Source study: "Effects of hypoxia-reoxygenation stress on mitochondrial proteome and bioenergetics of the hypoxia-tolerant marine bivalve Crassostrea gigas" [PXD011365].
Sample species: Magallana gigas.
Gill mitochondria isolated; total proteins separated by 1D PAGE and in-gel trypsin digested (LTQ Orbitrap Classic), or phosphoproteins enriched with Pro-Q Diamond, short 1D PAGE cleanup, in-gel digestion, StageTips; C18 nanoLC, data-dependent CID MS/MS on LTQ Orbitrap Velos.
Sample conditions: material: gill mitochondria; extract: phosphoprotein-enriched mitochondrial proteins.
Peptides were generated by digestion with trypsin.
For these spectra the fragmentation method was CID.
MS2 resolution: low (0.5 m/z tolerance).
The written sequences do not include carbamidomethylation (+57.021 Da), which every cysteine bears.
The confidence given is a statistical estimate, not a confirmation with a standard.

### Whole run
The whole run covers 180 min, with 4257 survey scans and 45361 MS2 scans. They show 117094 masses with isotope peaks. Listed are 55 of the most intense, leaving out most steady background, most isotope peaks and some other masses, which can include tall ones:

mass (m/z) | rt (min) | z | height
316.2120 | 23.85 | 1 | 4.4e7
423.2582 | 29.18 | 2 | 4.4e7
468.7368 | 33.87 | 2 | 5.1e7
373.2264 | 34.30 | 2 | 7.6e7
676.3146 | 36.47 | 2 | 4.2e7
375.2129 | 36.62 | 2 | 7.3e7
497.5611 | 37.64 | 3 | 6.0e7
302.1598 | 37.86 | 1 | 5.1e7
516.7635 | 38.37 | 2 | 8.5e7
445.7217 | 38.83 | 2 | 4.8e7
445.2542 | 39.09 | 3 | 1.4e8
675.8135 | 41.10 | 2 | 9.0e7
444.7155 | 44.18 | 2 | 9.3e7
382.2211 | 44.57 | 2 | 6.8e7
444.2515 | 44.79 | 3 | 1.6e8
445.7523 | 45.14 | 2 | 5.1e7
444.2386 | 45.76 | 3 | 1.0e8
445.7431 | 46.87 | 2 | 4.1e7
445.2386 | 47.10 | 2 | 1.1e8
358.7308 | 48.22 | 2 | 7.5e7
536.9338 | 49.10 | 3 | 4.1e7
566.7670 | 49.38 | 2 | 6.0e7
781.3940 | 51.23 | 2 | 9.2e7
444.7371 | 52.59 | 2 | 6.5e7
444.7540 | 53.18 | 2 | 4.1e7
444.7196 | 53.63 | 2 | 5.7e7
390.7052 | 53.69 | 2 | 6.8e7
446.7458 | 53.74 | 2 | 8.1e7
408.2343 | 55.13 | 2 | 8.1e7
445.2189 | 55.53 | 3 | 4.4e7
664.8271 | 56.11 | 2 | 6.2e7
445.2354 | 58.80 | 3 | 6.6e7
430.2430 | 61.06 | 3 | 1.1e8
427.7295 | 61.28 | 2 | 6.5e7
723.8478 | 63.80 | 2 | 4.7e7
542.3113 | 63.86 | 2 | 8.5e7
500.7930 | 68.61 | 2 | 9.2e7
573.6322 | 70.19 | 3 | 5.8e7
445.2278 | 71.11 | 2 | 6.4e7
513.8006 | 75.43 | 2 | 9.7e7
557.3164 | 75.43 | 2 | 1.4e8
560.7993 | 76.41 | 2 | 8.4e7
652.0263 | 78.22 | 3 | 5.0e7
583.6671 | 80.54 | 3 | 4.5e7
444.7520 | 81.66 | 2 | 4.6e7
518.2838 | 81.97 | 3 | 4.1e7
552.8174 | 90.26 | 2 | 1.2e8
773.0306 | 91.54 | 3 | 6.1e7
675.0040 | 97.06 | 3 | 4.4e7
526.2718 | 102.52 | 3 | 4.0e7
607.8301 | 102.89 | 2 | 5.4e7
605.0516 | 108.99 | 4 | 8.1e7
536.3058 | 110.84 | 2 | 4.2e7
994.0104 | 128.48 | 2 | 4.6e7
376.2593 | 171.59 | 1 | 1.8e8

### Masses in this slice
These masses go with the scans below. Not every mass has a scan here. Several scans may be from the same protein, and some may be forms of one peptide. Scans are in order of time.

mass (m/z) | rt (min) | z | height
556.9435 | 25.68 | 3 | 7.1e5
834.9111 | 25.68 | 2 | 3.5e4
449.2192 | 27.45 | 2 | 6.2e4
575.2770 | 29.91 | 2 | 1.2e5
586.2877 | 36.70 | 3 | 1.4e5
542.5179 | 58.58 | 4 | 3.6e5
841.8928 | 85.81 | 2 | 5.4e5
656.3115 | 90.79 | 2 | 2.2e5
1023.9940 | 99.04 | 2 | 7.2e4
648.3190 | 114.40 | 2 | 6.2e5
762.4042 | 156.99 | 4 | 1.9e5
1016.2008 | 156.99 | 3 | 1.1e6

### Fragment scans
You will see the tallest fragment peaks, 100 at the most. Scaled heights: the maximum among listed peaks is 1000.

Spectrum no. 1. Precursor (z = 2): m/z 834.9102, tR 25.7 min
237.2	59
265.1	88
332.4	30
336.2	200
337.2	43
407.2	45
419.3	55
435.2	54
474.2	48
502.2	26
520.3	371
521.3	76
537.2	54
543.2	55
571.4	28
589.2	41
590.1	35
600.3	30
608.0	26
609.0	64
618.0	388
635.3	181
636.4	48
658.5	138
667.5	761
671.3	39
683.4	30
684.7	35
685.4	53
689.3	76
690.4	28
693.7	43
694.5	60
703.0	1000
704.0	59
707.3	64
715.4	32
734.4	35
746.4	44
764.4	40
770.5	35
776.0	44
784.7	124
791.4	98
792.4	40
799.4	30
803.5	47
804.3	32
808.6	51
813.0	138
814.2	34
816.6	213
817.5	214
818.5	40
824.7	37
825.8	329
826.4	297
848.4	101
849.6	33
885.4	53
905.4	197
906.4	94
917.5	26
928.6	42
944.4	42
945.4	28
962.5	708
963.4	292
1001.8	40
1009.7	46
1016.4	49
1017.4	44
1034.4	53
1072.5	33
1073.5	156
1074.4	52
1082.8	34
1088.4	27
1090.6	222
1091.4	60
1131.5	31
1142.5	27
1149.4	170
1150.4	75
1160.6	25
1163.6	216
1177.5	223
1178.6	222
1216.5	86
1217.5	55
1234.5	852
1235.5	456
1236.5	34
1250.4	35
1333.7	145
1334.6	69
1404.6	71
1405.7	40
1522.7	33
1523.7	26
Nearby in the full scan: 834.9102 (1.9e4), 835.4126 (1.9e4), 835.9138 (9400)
Assigned peaks: 237.2 -> a2, 265.1 -> b2, 336.2 -> b3, 407.2 -> a4, 419.3 -> y4, 435.2 -> b4, 474.2 -> b5-18, 502.2 -> y5-18, 520.3 -> y5, 521.3 -> y5 iso1, 589.2 -> y13(2+), 618.0 -> y14(2+), 635.3 -> y6, 636.4 -> y6 iso1, 658.5 -> y15-18(2+), 667.5 -> y15(2+), 689.3 -> b7-18, 703.0 -> y16(2+), 707.3 -> b7, 734.4 -> y7, 746.4 -> b8-18, 764.4 -> b8, 784.7 -> y17(2+), 791.4 -> y8, 792.4 -> y8 iso1, 825.8 -> p-18(2+), 848.4 -> y9, 849.6 -> y9 iso1, 905.4 -> y10, 906.4 -> y10 iso1, 944.4 -> y11-18, 962.5 -> y11, 963.4 -> y11 iso1, 1016.4 -> b12-18, 1034.4 -> b12, 1072.5 -> y12-18, 1073.5 -> y12-17, 1074.4 -> y12-17 iso1, 1090.6 -> y12, 1091.4 -> y12 iso1, 1131.5 -> b13-18, 1149.4 -> b13, 1150.4 -> b13 iso1, 1160.6 -> y13-17, 1177.5 -> y13, 1216.5 -> y14-18, 1234.5 -> y14, 1235.5 -> y14 iso1, 1250.4 -> b14, 1333.7 -> y15, 1334.6 -> y15 iso1, 1404.6 -> y16, 1405.7 -> y16 iso1, 1522.7 -> b17, 1523.7 -> b17 iso1
Proposed peptides: {"TYAVGSQGGGGVDTSGKK": "very high, 99%"}
Source protein: Class II aldolase/adducin N-terminal domain-containing protein (A0A8W8IMS4, Magallana gigas)

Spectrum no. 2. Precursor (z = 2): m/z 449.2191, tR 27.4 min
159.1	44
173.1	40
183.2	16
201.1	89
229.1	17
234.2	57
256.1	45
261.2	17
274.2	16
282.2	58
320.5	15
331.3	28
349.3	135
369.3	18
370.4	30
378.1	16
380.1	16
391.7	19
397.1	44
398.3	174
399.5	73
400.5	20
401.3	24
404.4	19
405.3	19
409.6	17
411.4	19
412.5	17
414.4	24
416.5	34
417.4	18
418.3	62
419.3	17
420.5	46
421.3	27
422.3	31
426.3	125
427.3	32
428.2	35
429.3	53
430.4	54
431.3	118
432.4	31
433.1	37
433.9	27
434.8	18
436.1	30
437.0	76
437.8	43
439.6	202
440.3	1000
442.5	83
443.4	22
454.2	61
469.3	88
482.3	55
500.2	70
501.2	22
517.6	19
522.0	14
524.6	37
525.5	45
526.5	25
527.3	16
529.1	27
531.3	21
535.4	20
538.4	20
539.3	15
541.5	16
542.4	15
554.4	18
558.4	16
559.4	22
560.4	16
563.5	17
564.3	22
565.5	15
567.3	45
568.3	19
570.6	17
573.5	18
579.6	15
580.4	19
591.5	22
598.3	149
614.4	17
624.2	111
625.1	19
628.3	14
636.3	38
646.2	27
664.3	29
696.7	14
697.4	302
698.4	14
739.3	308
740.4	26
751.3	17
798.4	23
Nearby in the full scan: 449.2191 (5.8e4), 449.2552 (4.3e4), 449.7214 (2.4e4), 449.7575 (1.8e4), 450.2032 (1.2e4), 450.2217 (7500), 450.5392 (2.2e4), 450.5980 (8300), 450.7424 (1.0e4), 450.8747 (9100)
Assigned peaks: 159.1 -> b2, 234.2 -> y2, 256.1 -> b3-18, 397.1 -> y3, 426.3 -> b5-18, 427.3 -> b5-18 iso1, 436.1 -> y4-18, 440.3 -> p-18(2+), 454.2 -> y4, 567.3 -> y5, 568.3 -> y5 iso1, 624.2 -> y6, 625.1 -> y6 iso1, 646.2 -> b7-18, 664.3 -> b7, 739.3 -> y7, 740.4 -> y7 iso1
Proposed peptides: {"GTDGLGYSK": "very high, 99%"}
Source protein: Class II aldolase/adducin N-terminal domain-containing protein (A0A8W8IMS4, Magallana gigas)

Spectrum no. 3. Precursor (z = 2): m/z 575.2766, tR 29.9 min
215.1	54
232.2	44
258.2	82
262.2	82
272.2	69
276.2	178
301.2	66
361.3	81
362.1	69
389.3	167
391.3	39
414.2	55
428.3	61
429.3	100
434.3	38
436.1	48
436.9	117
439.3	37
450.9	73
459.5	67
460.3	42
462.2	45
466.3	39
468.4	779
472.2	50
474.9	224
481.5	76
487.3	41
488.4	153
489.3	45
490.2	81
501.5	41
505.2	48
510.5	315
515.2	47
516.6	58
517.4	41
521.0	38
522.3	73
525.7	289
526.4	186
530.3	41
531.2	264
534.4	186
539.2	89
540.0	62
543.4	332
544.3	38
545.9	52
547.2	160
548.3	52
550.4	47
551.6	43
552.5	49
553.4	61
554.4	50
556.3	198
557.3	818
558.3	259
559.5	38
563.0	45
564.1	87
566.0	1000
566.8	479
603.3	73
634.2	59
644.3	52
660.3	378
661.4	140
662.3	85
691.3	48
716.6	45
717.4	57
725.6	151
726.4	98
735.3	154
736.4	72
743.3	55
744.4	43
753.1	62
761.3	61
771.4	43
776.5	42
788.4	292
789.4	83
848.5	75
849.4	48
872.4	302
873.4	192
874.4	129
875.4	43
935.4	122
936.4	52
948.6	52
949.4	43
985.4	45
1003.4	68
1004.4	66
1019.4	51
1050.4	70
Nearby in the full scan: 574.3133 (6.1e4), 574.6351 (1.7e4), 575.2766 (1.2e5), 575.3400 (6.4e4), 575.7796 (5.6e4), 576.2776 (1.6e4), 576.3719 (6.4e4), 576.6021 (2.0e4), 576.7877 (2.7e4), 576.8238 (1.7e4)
Assigned peaks: 215.1 -> b2, 258.2 -> y2-18, 276.2 -> y2, 362.1 -> b3, 389.3 -> y3, 462.2 -> a4, 468.4 -> y8(2+), 472.2 -> b4-18, 488.4 -> y4, 489.3 -> y4 iso1, 490.2 -> b4, 525.7 -> y9(2+), 547.2 -> b5, 548.3 -> b5 iso1, 566.0 -> p-18(2+), 603.3 -> y5, 644.3 -> b6-18, 660.3 -> y6, 661.4 -> y6 iso1, 662.3 -> b6, 743.3 -> b7-18, 761.3 -> b7, 771.4 -> y7-17, 788.4 -> y7, 789.4 -> y7 iso1, 935.4 -> y8, 936.4 -> y8 iso1, 985.4 -> b9-18, 1003.4 -> b9, 1050.4 -> y9
Proposed peptides: {"VDM[Oxidation]QGDVIEK": "very high, 99%"}
Source protein: Class II aldolase/adducin N-terminal domain-containing protein (A0A8W8IMS4, Magallana gigas)

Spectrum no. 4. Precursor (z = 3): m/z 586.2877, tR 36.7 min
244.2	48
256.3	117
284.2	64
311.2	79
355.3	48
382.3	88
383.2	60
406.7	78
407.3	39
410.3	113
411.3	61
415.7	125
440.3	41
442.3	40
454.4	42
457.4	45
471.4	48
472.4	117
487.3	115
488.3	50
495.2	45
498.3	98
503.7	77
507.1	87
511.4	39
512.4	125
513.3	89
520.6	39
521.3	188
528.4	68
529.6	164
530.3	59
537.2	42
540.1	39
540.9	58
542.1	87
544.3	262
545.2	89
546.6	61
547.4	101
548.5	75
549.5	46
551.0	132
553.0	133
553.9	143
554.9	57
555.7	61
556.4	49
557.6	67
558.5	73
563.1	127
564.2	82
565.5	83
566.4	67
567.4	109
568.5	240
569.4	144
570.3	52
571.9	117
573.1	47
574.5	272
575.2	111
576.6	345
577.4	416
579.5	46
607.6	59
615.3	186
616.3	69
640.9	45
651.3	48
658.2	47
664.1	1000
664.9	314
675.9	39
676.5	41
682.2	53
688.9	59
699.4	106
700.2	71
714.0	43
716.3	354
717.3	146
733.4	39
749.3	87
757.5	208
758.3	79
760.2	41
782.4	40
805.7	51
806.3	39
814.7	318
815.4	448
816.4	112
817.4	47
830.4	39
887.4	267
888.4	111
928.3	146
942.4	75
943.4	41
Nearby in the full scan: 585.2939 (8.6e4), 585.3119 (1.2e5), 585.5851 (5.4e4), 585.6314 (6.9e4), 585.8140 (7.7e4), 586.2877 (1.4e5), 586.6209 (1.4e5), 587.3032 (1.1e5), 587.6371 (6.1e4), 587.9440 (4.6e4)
Assigned peaks: 472.4 -> y9(2+), 487.3 -> y4, 488.3 -> y4 iso1, 512.4 -> b8-18(2+), 529.6 -> y10(2+), 544.3 -> y5, 545.2 -> y5 iso1, 571.9 -> b9(2+), 615.3 -> y6, 616.3 -> y6 iso1, 682.2 -> b5-17, 699.4 -> b5 or y7-17, 716.3 -> y7, 717.3 -> y7 iso1, 757.5 -> y13(2+), 814.7 -> y14(2+), 815.4 -> y8, 816.4 -> y8 iso1, 942.4 -> b7, 943.4 -> b7 iso1
Proposed peptides: {"KDYYEDKVTAGPQSR": "very high, 99%"}
Source protein: Class II aldolase/adducin N-terminal domain-containing protein (A0A8W8IMS4, Magallana gigas)

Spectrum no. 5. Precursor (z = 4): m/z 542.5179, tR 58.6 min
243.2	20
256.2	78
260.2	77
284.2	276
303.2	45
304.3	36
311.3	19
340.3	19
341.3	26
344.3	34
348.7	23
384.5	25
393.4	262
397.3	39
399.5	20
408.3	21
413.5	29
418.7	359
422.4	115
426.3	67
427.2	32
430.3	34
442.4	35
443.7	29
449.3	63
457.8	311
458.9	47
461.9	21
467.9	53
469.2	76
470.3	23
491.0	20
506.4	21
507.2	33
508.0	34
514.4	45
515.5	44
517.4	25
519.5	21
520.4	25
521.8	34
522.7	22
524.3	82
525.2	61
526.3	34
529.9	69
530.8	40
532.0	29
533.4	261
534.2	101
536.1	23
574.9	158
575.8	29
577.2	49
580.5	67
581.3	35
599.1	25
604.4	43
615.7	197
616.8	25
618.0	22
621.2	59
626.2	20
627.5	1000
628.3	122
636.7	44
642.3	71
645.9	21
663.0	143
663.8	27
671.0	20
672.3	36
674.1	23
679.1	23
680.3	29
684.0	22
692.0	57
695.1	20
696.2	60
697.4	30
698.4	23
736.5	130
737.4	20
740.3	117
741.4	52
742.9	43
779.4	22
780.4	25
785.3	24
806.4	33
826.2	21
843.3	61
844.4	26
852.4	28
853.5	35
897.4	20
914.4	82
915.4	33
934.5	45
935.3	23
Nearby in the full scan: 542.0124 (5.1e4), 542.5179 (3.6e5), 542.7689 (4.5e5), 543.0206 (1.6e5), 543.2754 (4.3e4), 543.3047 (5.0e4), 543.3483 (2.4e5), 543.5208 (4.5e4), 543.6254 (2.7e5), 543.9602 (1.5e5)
Assigned peaks: 243.2 -> b2, 393.4 -> y6(2+), 418.7 -> y11(3+), 422.4 -> y3, 457.8 -> b8(2+), 533.4 -> y4-18, 534.2 -> y4-18 iso1, 627.5 -> y11(2+), 663.0 -> y12(2+), 696.2 -> b6, 697.4 -> b6 iso1, 736.5 -> y13(2+), 740.3 -> b14(2+), 843.3 -> b7, 844.4 -> b7 iso1, 914.4 -> b8, 915.4 -> b8 iso1
Proposed peptides: {"LENPNQFAPQGADPHEFKK": "very high, 99%"}
Source protein: Class II aldolase/adducin N-terminal domain-containing protein (A0A8W8IMS4, Magallana gigas)

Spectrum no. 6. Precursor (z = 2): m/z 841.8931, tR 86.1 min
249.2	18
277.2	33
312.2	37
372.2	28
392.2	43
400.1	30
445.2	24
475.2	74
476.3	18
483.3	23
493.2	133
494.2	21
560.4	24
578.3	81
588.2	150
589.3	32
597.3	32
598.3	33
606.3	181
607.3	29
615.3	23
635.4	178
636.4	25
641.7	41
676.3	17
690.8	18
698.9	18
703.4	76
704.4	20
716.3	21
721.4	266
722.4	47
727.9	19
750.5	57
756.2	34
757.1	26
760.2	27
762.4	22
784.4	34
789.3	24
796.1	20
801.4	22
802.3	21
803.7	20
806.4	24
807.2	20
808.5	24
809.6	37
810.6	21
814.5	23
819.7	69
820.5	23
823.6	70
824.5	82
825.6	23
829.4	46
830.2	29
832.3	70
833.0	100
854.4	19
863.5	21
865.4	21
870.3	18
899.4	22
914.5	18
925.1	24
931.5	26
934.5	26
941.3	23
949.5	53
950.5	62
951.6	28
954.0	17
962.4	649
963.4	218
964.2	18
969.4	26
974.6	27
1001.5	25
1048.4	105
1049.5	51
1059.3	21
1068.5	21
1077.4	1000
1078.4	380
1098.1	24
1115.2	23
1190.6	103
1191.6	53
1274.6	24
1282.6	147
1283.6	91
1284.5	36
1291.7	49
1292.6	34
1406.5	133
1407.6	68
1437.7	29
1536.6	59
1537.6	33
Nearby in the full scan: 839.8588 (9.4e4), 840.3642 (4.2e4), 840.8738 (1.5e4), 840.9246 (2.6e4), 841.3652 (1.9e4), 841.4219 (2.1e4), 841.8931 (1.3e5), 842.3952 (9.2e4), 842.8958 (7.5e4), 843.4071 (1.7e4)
Assigned peaks: 249.2 -> a2, 277.2 -> b2, 475.2 -> b4-18, 476.3 -> b4-18 iso1, 493.2 -> b4, 494.2 -> b4 iso1, 578.3 -> a5, 588.2 -> b5-18, 589.3 -> b5-18 iso1, 606.3 -> b5, 607.3 -> b5 iso1, 635.4 -> y5, 636.4 -> y5 iso1, 721.4 -> b6, 722.4 -> b6 iso1, 750.5 -> y6, 833.0 -> p-18(2+), 865.4 -> y7, 962.4 -> y8, 963.4 -> y8 iso1, 1048.4 -> b9, 1049.5 -> b9 iso1, 1077.4 -> y9, 1078.4 -> y9 iso1, 1190.6 -> y10, 1191.6 -> y10 iso1, 1291.7 -> y11, 1292.6 -> y11 iso1, 1406.5 -> y12, 1407.6 -> y12 iso1, 1437.7 -> b12, 1536.6 -> b13, 1537.6 -> b13 iso1
Proposed peptides: {"YIDTIDPDDPEYVK": "very high, 99%"}
Source protein: Class II aldolase/adducin N-terminal domain-containing protein (A0A8W8IMS4, Magallana gigas)

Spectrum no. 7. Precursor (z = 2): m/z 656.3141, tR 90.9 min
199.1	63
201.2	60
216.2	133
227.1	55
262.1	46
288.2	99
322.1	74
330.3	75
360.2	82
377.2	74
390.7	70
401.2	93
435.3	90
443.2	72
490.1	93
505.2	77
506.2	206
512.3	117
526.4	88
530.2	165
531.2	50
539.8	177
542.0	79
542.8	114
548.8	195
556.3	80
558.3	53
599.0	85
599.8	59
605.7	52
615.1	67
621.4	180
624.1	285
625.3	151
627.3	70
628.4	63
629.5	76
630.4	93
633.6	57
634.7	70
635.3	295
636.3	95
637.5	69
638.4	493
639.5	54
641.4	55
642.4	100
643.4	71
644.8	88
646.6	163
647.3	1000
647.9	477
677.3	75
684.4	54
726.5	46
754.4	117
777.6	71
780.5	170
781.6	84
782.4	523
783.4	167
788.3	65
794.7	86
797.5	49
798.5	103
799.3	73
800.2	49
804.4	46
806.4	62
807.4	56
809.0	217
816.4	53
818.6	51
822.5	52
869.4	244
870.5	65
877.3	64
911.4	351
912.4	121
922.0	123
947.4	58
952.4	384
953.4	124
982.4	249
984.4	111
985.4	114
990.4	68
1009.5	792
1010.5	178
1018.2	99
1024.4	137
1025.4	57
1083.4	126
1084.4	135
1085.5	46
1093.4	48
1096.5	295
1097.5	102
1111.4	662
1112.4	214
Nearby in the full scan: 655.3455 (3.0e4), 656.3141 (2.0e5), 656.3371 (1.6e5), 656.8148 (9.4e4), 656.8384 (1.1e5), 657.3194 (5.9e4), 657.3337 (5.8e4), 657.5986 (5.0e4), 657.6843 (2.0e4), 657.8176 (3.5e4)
Assigned peaks: 288.2 -> b3, 322.1 -> y2, 401.2 -> b4, 435.3 -> y3, 506.2 -> y4, 512.3 -> b5-18, 530.2 -> b5, 531.2 -> b5 iso1, 635.3 -> y5, 636.3 -> y5 iso1, 647.3 -> p-18(2+), 677.3 -> b6, 782.4 -> y6, 783.4 -> y6 iso1, 788.3 -> b7-18, 806.4 -> b7, 877.3 -> b8, 911.4 -> y7, 912.4 -> y7 iso1, 990.4 -> b9, 1024.4 -> y8, 1025.4 -> y8 iso1
Proposed peptides: {"TGELEFEALM[Oxidation]R": "very high, 99%"}
Source protein: Class II aldolase/adducin N-terminal domain-containing protein (A0A8W8IMS4, Magallana gigas)

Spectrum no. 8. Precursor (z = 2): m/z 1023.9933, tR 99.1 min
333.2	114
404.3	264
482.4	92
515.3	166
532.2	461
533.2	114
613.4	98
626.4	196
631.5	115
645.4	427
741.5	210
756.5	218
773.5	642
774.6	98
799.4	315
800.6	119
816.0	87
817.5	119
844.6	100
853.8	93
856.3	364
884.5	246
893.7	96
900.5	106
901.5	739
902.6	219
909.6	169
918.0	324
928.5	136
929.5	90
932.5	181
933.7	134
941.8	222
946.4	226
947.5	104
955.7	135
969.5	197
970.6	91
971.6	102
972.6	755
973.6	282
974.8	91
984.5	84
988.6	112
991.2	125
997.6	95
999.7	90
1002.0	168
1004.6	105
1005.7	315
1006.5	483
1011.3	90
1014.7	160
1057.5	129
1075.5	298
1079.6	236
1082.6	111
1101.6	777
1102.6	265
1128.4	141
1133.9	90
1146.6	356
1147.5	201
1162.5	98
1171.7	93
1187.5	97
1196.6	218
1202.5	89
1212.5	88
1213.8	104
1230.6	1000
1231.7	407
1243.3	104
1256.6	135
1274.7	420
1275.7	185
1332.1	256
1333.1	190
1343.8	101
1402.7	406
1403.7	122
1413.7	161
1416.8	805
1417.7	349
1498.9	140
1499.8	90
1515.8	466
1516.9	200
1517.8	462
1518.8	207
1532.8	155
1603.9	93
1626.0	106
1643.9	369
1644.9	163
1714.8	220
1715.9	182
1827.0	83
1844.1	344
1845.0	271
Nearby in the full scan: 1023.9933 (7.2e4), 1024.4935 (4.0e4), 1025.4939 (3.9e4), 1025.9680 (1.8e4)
Assigned peaks: 333.2 -> y3, 404.3 -> y4, 515.3 -> y5-17, 532.2 -> y5, 533.2 -> y5 iso1, 613.4 -> b6-18, 631.5 -> b6, 645.4 -> y6, 756.5 -> y7-17, 773.5 -> y7, 774.6 -> y7 iso1, 799.4 -> b7-18, 800.6 -> b7-18 iso1, 817.5 -> b7, 884.5 -> y8-17, 901.5 -> y8, 902.6 -> y8 iso1, 918.0 -> y16(2+), 928.5 -> b8-18, 929.5 -> b8-18 iso1, 946.4 -> b8, 947.5 -> b8 iso1, 972.6 -> y9, 973.6 -> y9 iso1, 1057.5 -> b9-18, 1075.5 -> b9, 1101.6 -> y10, 1102.6 -> y10 iso1, 1146.6 -> b10, 1147.5 -> b10 iso1, 1230.6 -> y11, 1231.7 -> y11 iso1, 1256.6 -> b11-18, 1274.7 -> b11, 1275.7 -> b11 iso1, 1402.7 -> b12, 1403.7 -> b12 iso1, 1416.8 -> y12, 1417.7 -> y12 iso1, 1498.9 -> b13-17, 1515.8 -> b13, 1516.9 -> b13 iso1, 1517.8 -> y13, 1518.8 -> y13 iso1, 1643.9 -> b14, 1644.9 -> b14 iso1, 1714.8 -> b15, 1715.9 -> b15 iso1, 1827.0 -> b16-17
Proposed peptides: {"VLEGMTWEEAQQLQAEGK": "very high, 99%"}
Source protein: Class II aldolase/adducin N-terminal domain-containing protein (A0A8W8IMS4, Magallana gigas)

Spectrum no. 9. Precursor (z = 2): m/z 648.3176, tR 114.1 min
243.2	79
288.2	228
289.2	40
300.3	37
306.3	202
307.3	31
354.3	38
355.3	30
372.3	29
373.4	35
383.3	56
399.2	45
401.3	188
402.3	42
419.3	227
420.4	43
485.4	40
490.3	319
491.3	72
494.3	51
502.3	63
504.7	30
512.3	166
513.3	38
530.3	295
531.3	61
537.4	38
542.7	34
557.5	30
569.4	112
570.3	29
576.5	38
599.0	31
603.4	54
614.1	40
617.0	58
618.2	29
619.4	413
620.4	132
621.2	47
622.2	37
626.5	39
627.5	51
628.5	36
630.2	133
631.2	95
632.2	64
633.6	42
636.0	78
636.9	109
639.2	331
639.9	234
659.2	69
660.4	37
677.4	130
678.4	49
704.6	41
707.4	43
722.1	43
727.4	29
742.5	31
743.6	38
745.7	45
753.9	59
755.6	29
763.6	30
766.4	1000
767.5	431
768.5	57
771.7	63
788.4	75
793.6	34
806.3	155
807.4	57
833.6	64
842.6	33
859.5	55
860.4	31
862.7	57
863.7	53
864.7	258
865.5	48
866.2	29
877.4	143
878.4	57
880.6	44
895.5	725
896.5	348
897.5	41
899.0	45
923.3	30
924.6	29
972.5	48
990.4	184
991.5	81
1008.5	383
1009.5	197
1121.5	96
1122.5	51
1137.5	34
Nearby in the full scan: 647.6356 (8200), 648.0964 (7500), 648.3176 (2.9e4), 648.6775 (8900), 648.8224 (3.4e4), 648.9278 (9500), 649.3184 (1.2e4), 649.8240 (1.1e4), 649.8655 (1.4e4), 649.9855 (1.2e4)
Compared with scan 7, this peptide measures about 15.99 Da lighter. The peaks in common include that scan's b3, b5, b6, b7, b8 and b9. Moved by the same mass: that scan's y2 to 306.3, y3 to 419.3, y4 to 490.3, y5 to 619.4, y6 to 766.4.
Assigned peaks: 288.2 -> b3, 306.3 -> y2, 383.3 -> b4-18, 401.3 -> b4 or y3-18, 419.3 -> y3, 420.4 -> y3 iso1, 490.3 -> y4, 491.3 -> y4 iso1, 502.3 -> a5, 512.3 -> b5-18, 513.3 -> b5-18 iso1, 530.3 -> b5, 531.3 -> b5 iso1, 569.4 -> y9(2+), 619.4 -> y5, 620.4 -> y5 iso1, 639.2 -> p-18(2+), 677.4 -> b6, 678.4 -> b6 iso1, 766.4 -> y6, 767.5 -> y6 iso1, 788.4 -> b7-18, 806.3 -> b7, 807.4 -> b7 iso1, 859.5 -> b8-18, 860.4 -> b8-18 iso1, 877.4 -> b8, 895.5 -> y7, 896.5 -> y7 iso1, 972.5 -> b9-18, 990.4 -> b9, 1008.5 -> y8, 1009.5 -> y8 iso1, 1121.5 -> b10, 1122.5 -> b10 iso1, 1137.5 -> y9
Proposed peptides: {"TGELEFEALMR": "very high, 99%"}
Source protein: Class II aldolase/adducin N-terminal domain-containing protein (A0A8W8IMS4, Magallana gigas)

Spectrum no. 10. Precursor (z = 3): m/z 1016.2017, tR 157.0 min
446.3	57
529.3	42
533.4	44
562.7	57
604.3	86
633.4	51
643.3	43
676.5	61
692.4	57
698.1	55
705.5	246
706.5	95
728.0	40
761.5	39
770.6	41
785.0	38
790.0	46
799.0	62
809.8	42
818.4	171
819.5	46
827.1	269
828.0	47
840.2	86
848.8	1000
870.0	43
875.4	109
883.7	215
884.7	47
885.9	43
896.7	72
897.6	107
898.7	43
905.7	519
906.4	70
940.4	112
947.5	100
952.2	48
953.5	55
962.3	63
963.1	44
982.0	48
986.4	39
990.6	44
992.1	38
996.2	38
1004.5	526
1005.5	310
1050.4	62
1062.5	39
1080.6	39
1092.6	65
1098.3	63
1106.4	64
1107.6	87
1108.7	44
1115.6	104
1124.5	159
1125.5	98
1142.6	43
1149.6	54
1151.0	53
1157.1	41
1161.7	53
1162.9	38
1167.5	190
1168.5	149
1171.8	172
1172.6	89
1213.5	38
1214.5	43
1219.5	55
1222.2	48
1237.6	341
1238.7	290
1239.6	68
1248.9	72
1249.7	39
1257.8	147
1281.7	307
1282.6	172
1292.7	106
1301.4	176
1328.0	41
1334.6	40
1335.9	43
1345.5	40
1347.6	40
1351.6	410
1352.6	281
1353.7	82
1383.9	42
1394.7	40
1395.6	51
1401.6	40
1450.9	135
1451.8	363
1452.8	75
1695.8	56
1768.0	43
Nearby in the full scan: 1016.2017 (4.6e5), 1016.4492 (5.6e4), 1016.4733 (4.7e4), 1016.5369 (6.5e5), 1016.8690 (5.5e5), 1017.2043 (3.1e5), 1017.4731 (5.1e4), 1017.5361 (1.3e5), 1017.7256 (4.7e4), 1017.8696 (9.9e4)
Assigned peaks: 446.3 -> y4, 533.4 -> y5, 604.3 -> y6, 698.1 -> y13(2+), 705.5 -> y7, 706.5 -> y7 iso1, 818.4 -> y8, 819.5 -> y8 iso1, 827.1 -> b14(2+), 848.8 -> y16(2+), 883.7 -> b15(2+), 905.7 -> y17(2+), 940.4 -> b16(2+), 947.5 -> y9, 1004.5 -> y10, 1005.5 -> y10 iso1, 1107.6 -> b9-17, 1108.7 -> b9-17 iso1, 1124.5 -> b9, 1125.5 -> b9 iso1, 1149.6 -> y11-18, 1167.5 -> y11, 1168.5 -> y11 iso1, 1171.8 -> b20(2+), 1222.2 -> b21(2+), 1237.6 -> b10, 1238.7 -> b10 iso1, 1257.8 -> b22(2+), 1281.7 -> y12, 1282.6 -> y12 iso1, 1301.4 -> b23(2+), 1334.6 -> b11-17, 1351.6 -> b11, 1352.6 -> b11 iso1, 1394.7 -> y13, 1450.9 -> b26(2+), 1451.8 -> y14, 1452.8 -> y14 iso1, 1695.8 -> y16
Proposed peptides: {"INQELEHFLINPFGLNYGEITASSLVK": "very high, 99%"}
Source protein: Class II aldolase/adducin N-terminal domain-containing protein (A0A8W8IMS4, Magallana gigas)

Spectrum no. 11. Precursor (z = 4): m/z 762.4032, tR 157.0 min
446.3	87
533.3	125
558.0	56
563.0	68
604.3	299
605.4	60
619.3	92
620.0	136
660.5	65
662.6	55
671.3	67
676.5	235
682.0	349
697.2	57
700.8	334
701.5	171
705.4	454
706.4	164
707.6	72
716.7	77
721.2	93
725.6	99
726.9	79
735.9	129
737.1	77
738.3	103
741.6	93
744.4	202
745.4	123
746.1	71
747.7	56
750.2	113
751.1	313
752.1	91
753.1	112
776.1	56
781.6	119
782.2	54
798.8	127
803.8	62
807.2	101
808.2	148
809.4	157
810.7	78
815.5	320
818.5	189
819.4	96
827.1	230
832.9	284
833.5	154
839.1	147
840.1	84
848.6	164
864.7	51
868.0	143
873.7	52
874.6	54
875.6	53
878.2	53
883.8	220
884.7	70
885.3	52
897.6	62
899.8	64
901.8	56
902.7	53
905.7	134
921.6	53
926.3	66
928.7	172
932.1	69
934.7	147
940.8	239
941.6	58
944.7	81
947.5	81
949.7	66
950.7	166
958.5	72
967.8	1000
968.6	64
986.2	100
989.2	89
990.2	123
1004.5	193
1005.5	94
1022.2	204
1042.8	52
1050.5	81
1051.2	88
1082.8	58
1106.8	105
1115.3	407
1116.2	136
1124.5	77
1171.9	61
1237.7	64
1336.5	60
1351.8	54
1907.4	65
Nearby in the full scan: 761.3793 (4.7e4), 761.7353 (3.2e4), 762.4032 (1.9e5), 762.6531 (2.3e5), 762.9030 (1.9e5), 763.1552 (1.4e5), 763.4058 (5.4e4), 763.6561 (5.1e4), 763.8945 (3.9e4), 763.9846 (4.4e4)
Same neutral mass as scan 10, at another charge and at about the same time. Recurring here: that scan's y5, y6, y7, y8, y9, y10, y16(2+) and y17(2+).
Assigned peaks: 446.3 -> y4, 533.3 -> y5, 563.0 -> b9(2+), 604.3 -> y6, 605.4 -> y6 iso1, 619.3 -> b10(2+), 676.5 -> b11(2+), 705.4 -> y7, 706.4 -> y7 iso1, 798.8 -> b13(2+), 818.5 -> y8, 819.4 -> y8 iso1, 827.1 -> b14(2+), 848.6 -> y16(2+), 874.6 -> b15-18(2+), 883.8 -> b15(2+), 905.7 -> y17(2+), 940.8 -> b16(2+) or y25(3+), 947.5 -> y9, 1004.5 -> y10, 1005.5 -> y10 iso1, 1022.2 -> b17(2+), 1050.5 -> b18(2+), 1115.3 -> b19(2+), 1124.5 -> b9, 1171.9 -> b20(2+), 1237.7 -> b10, 1351.8 -> b11
Proposed peptides: {"INQELEHFLINPFGLNYGEITASSLVK": "very high, 99%"}
Source protein: Class II aldolase/adducin N-terminal domain-containing protein (A0A8W8IMS4, Magallana gigas)

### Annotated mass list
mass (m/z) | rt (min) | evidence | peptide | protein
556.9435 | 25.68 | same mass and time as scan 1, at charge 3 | TYAVGSQGGGGVDTSGKK | Class II aldolase/adducin N-terminal domain-containing protein (A0A8W8IMS4)
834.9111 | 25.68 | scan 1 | TYAVGSQGGGGVDTSGKK | Class II aldolase/adducin N-terminal domain-containing protein (A0A8W8IMS4)
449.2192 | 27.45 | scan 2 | GTDGLGYSK | Class II aldolase/adducin N-terminal domain-containing protein (A0A8W8IMS4)
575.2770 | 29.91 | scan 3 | VDM[Oxidation]QGDVIEK | Class II aldolase/adducin N-terminal domain-containing protein (A0A8W8IMS4)
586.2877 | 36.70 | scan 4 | KDYYEDKVTAGPQSR | Class II aldolase/adducin N-terminal domain-containing protein (A0A8W8IMS4)
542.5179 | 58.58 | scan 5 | LENPNQFAPQGADPHEFKK | Class II aldolase/adducin N-terminal domain-containing protein (A0A8W8IMS4)
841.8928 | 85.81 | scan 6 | YIDTIDPDDPEYVK | Class II aldolase/adducin N-terminal domain-containing protein (A0A8W8IMS4)
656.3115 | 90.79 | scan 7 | TGELEFEALM[Oxidation]R | Class II aldolase/adducin N-terminal domain-containing protein (A0A8W8IMS4)
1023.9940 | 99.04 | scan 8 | VLEGMTWEEAQQLQAEGK | Class II aldolase/adducin N-terminal domain-containing protein (A0A8W8IMS4)
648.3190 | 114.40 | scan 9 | TGELEFEALMR | Class II aldolase/adducin N-terminal domain-containing protein (A0A8W8IMS4)
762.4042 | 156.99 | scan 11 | INQELEHFLINPFGLNYGEITASSLVK | Class II aldolase/adducin N-terminal domain-containing protein (A0A8W8IMS4)
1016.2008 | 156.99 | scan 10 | INQELEHFLINPFGLNYGEITASSLVK | Class II aldolase/adducin N-terminal domain-containing protein (A0A8W8IMS4)

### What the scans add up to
- Scans 1, 2, 3, 4, 5, 6, 7, 8, 9, 10 and 11: 9 peptides of Class II aldolase/adducin N-terminal domain-containing protein (A0A8W8IMS4, Magallana gigas). These scans cover residues 9-22, 109-117, 150-186, 327-344, 347-357, 470-488 and 495-527 of its 830 residues.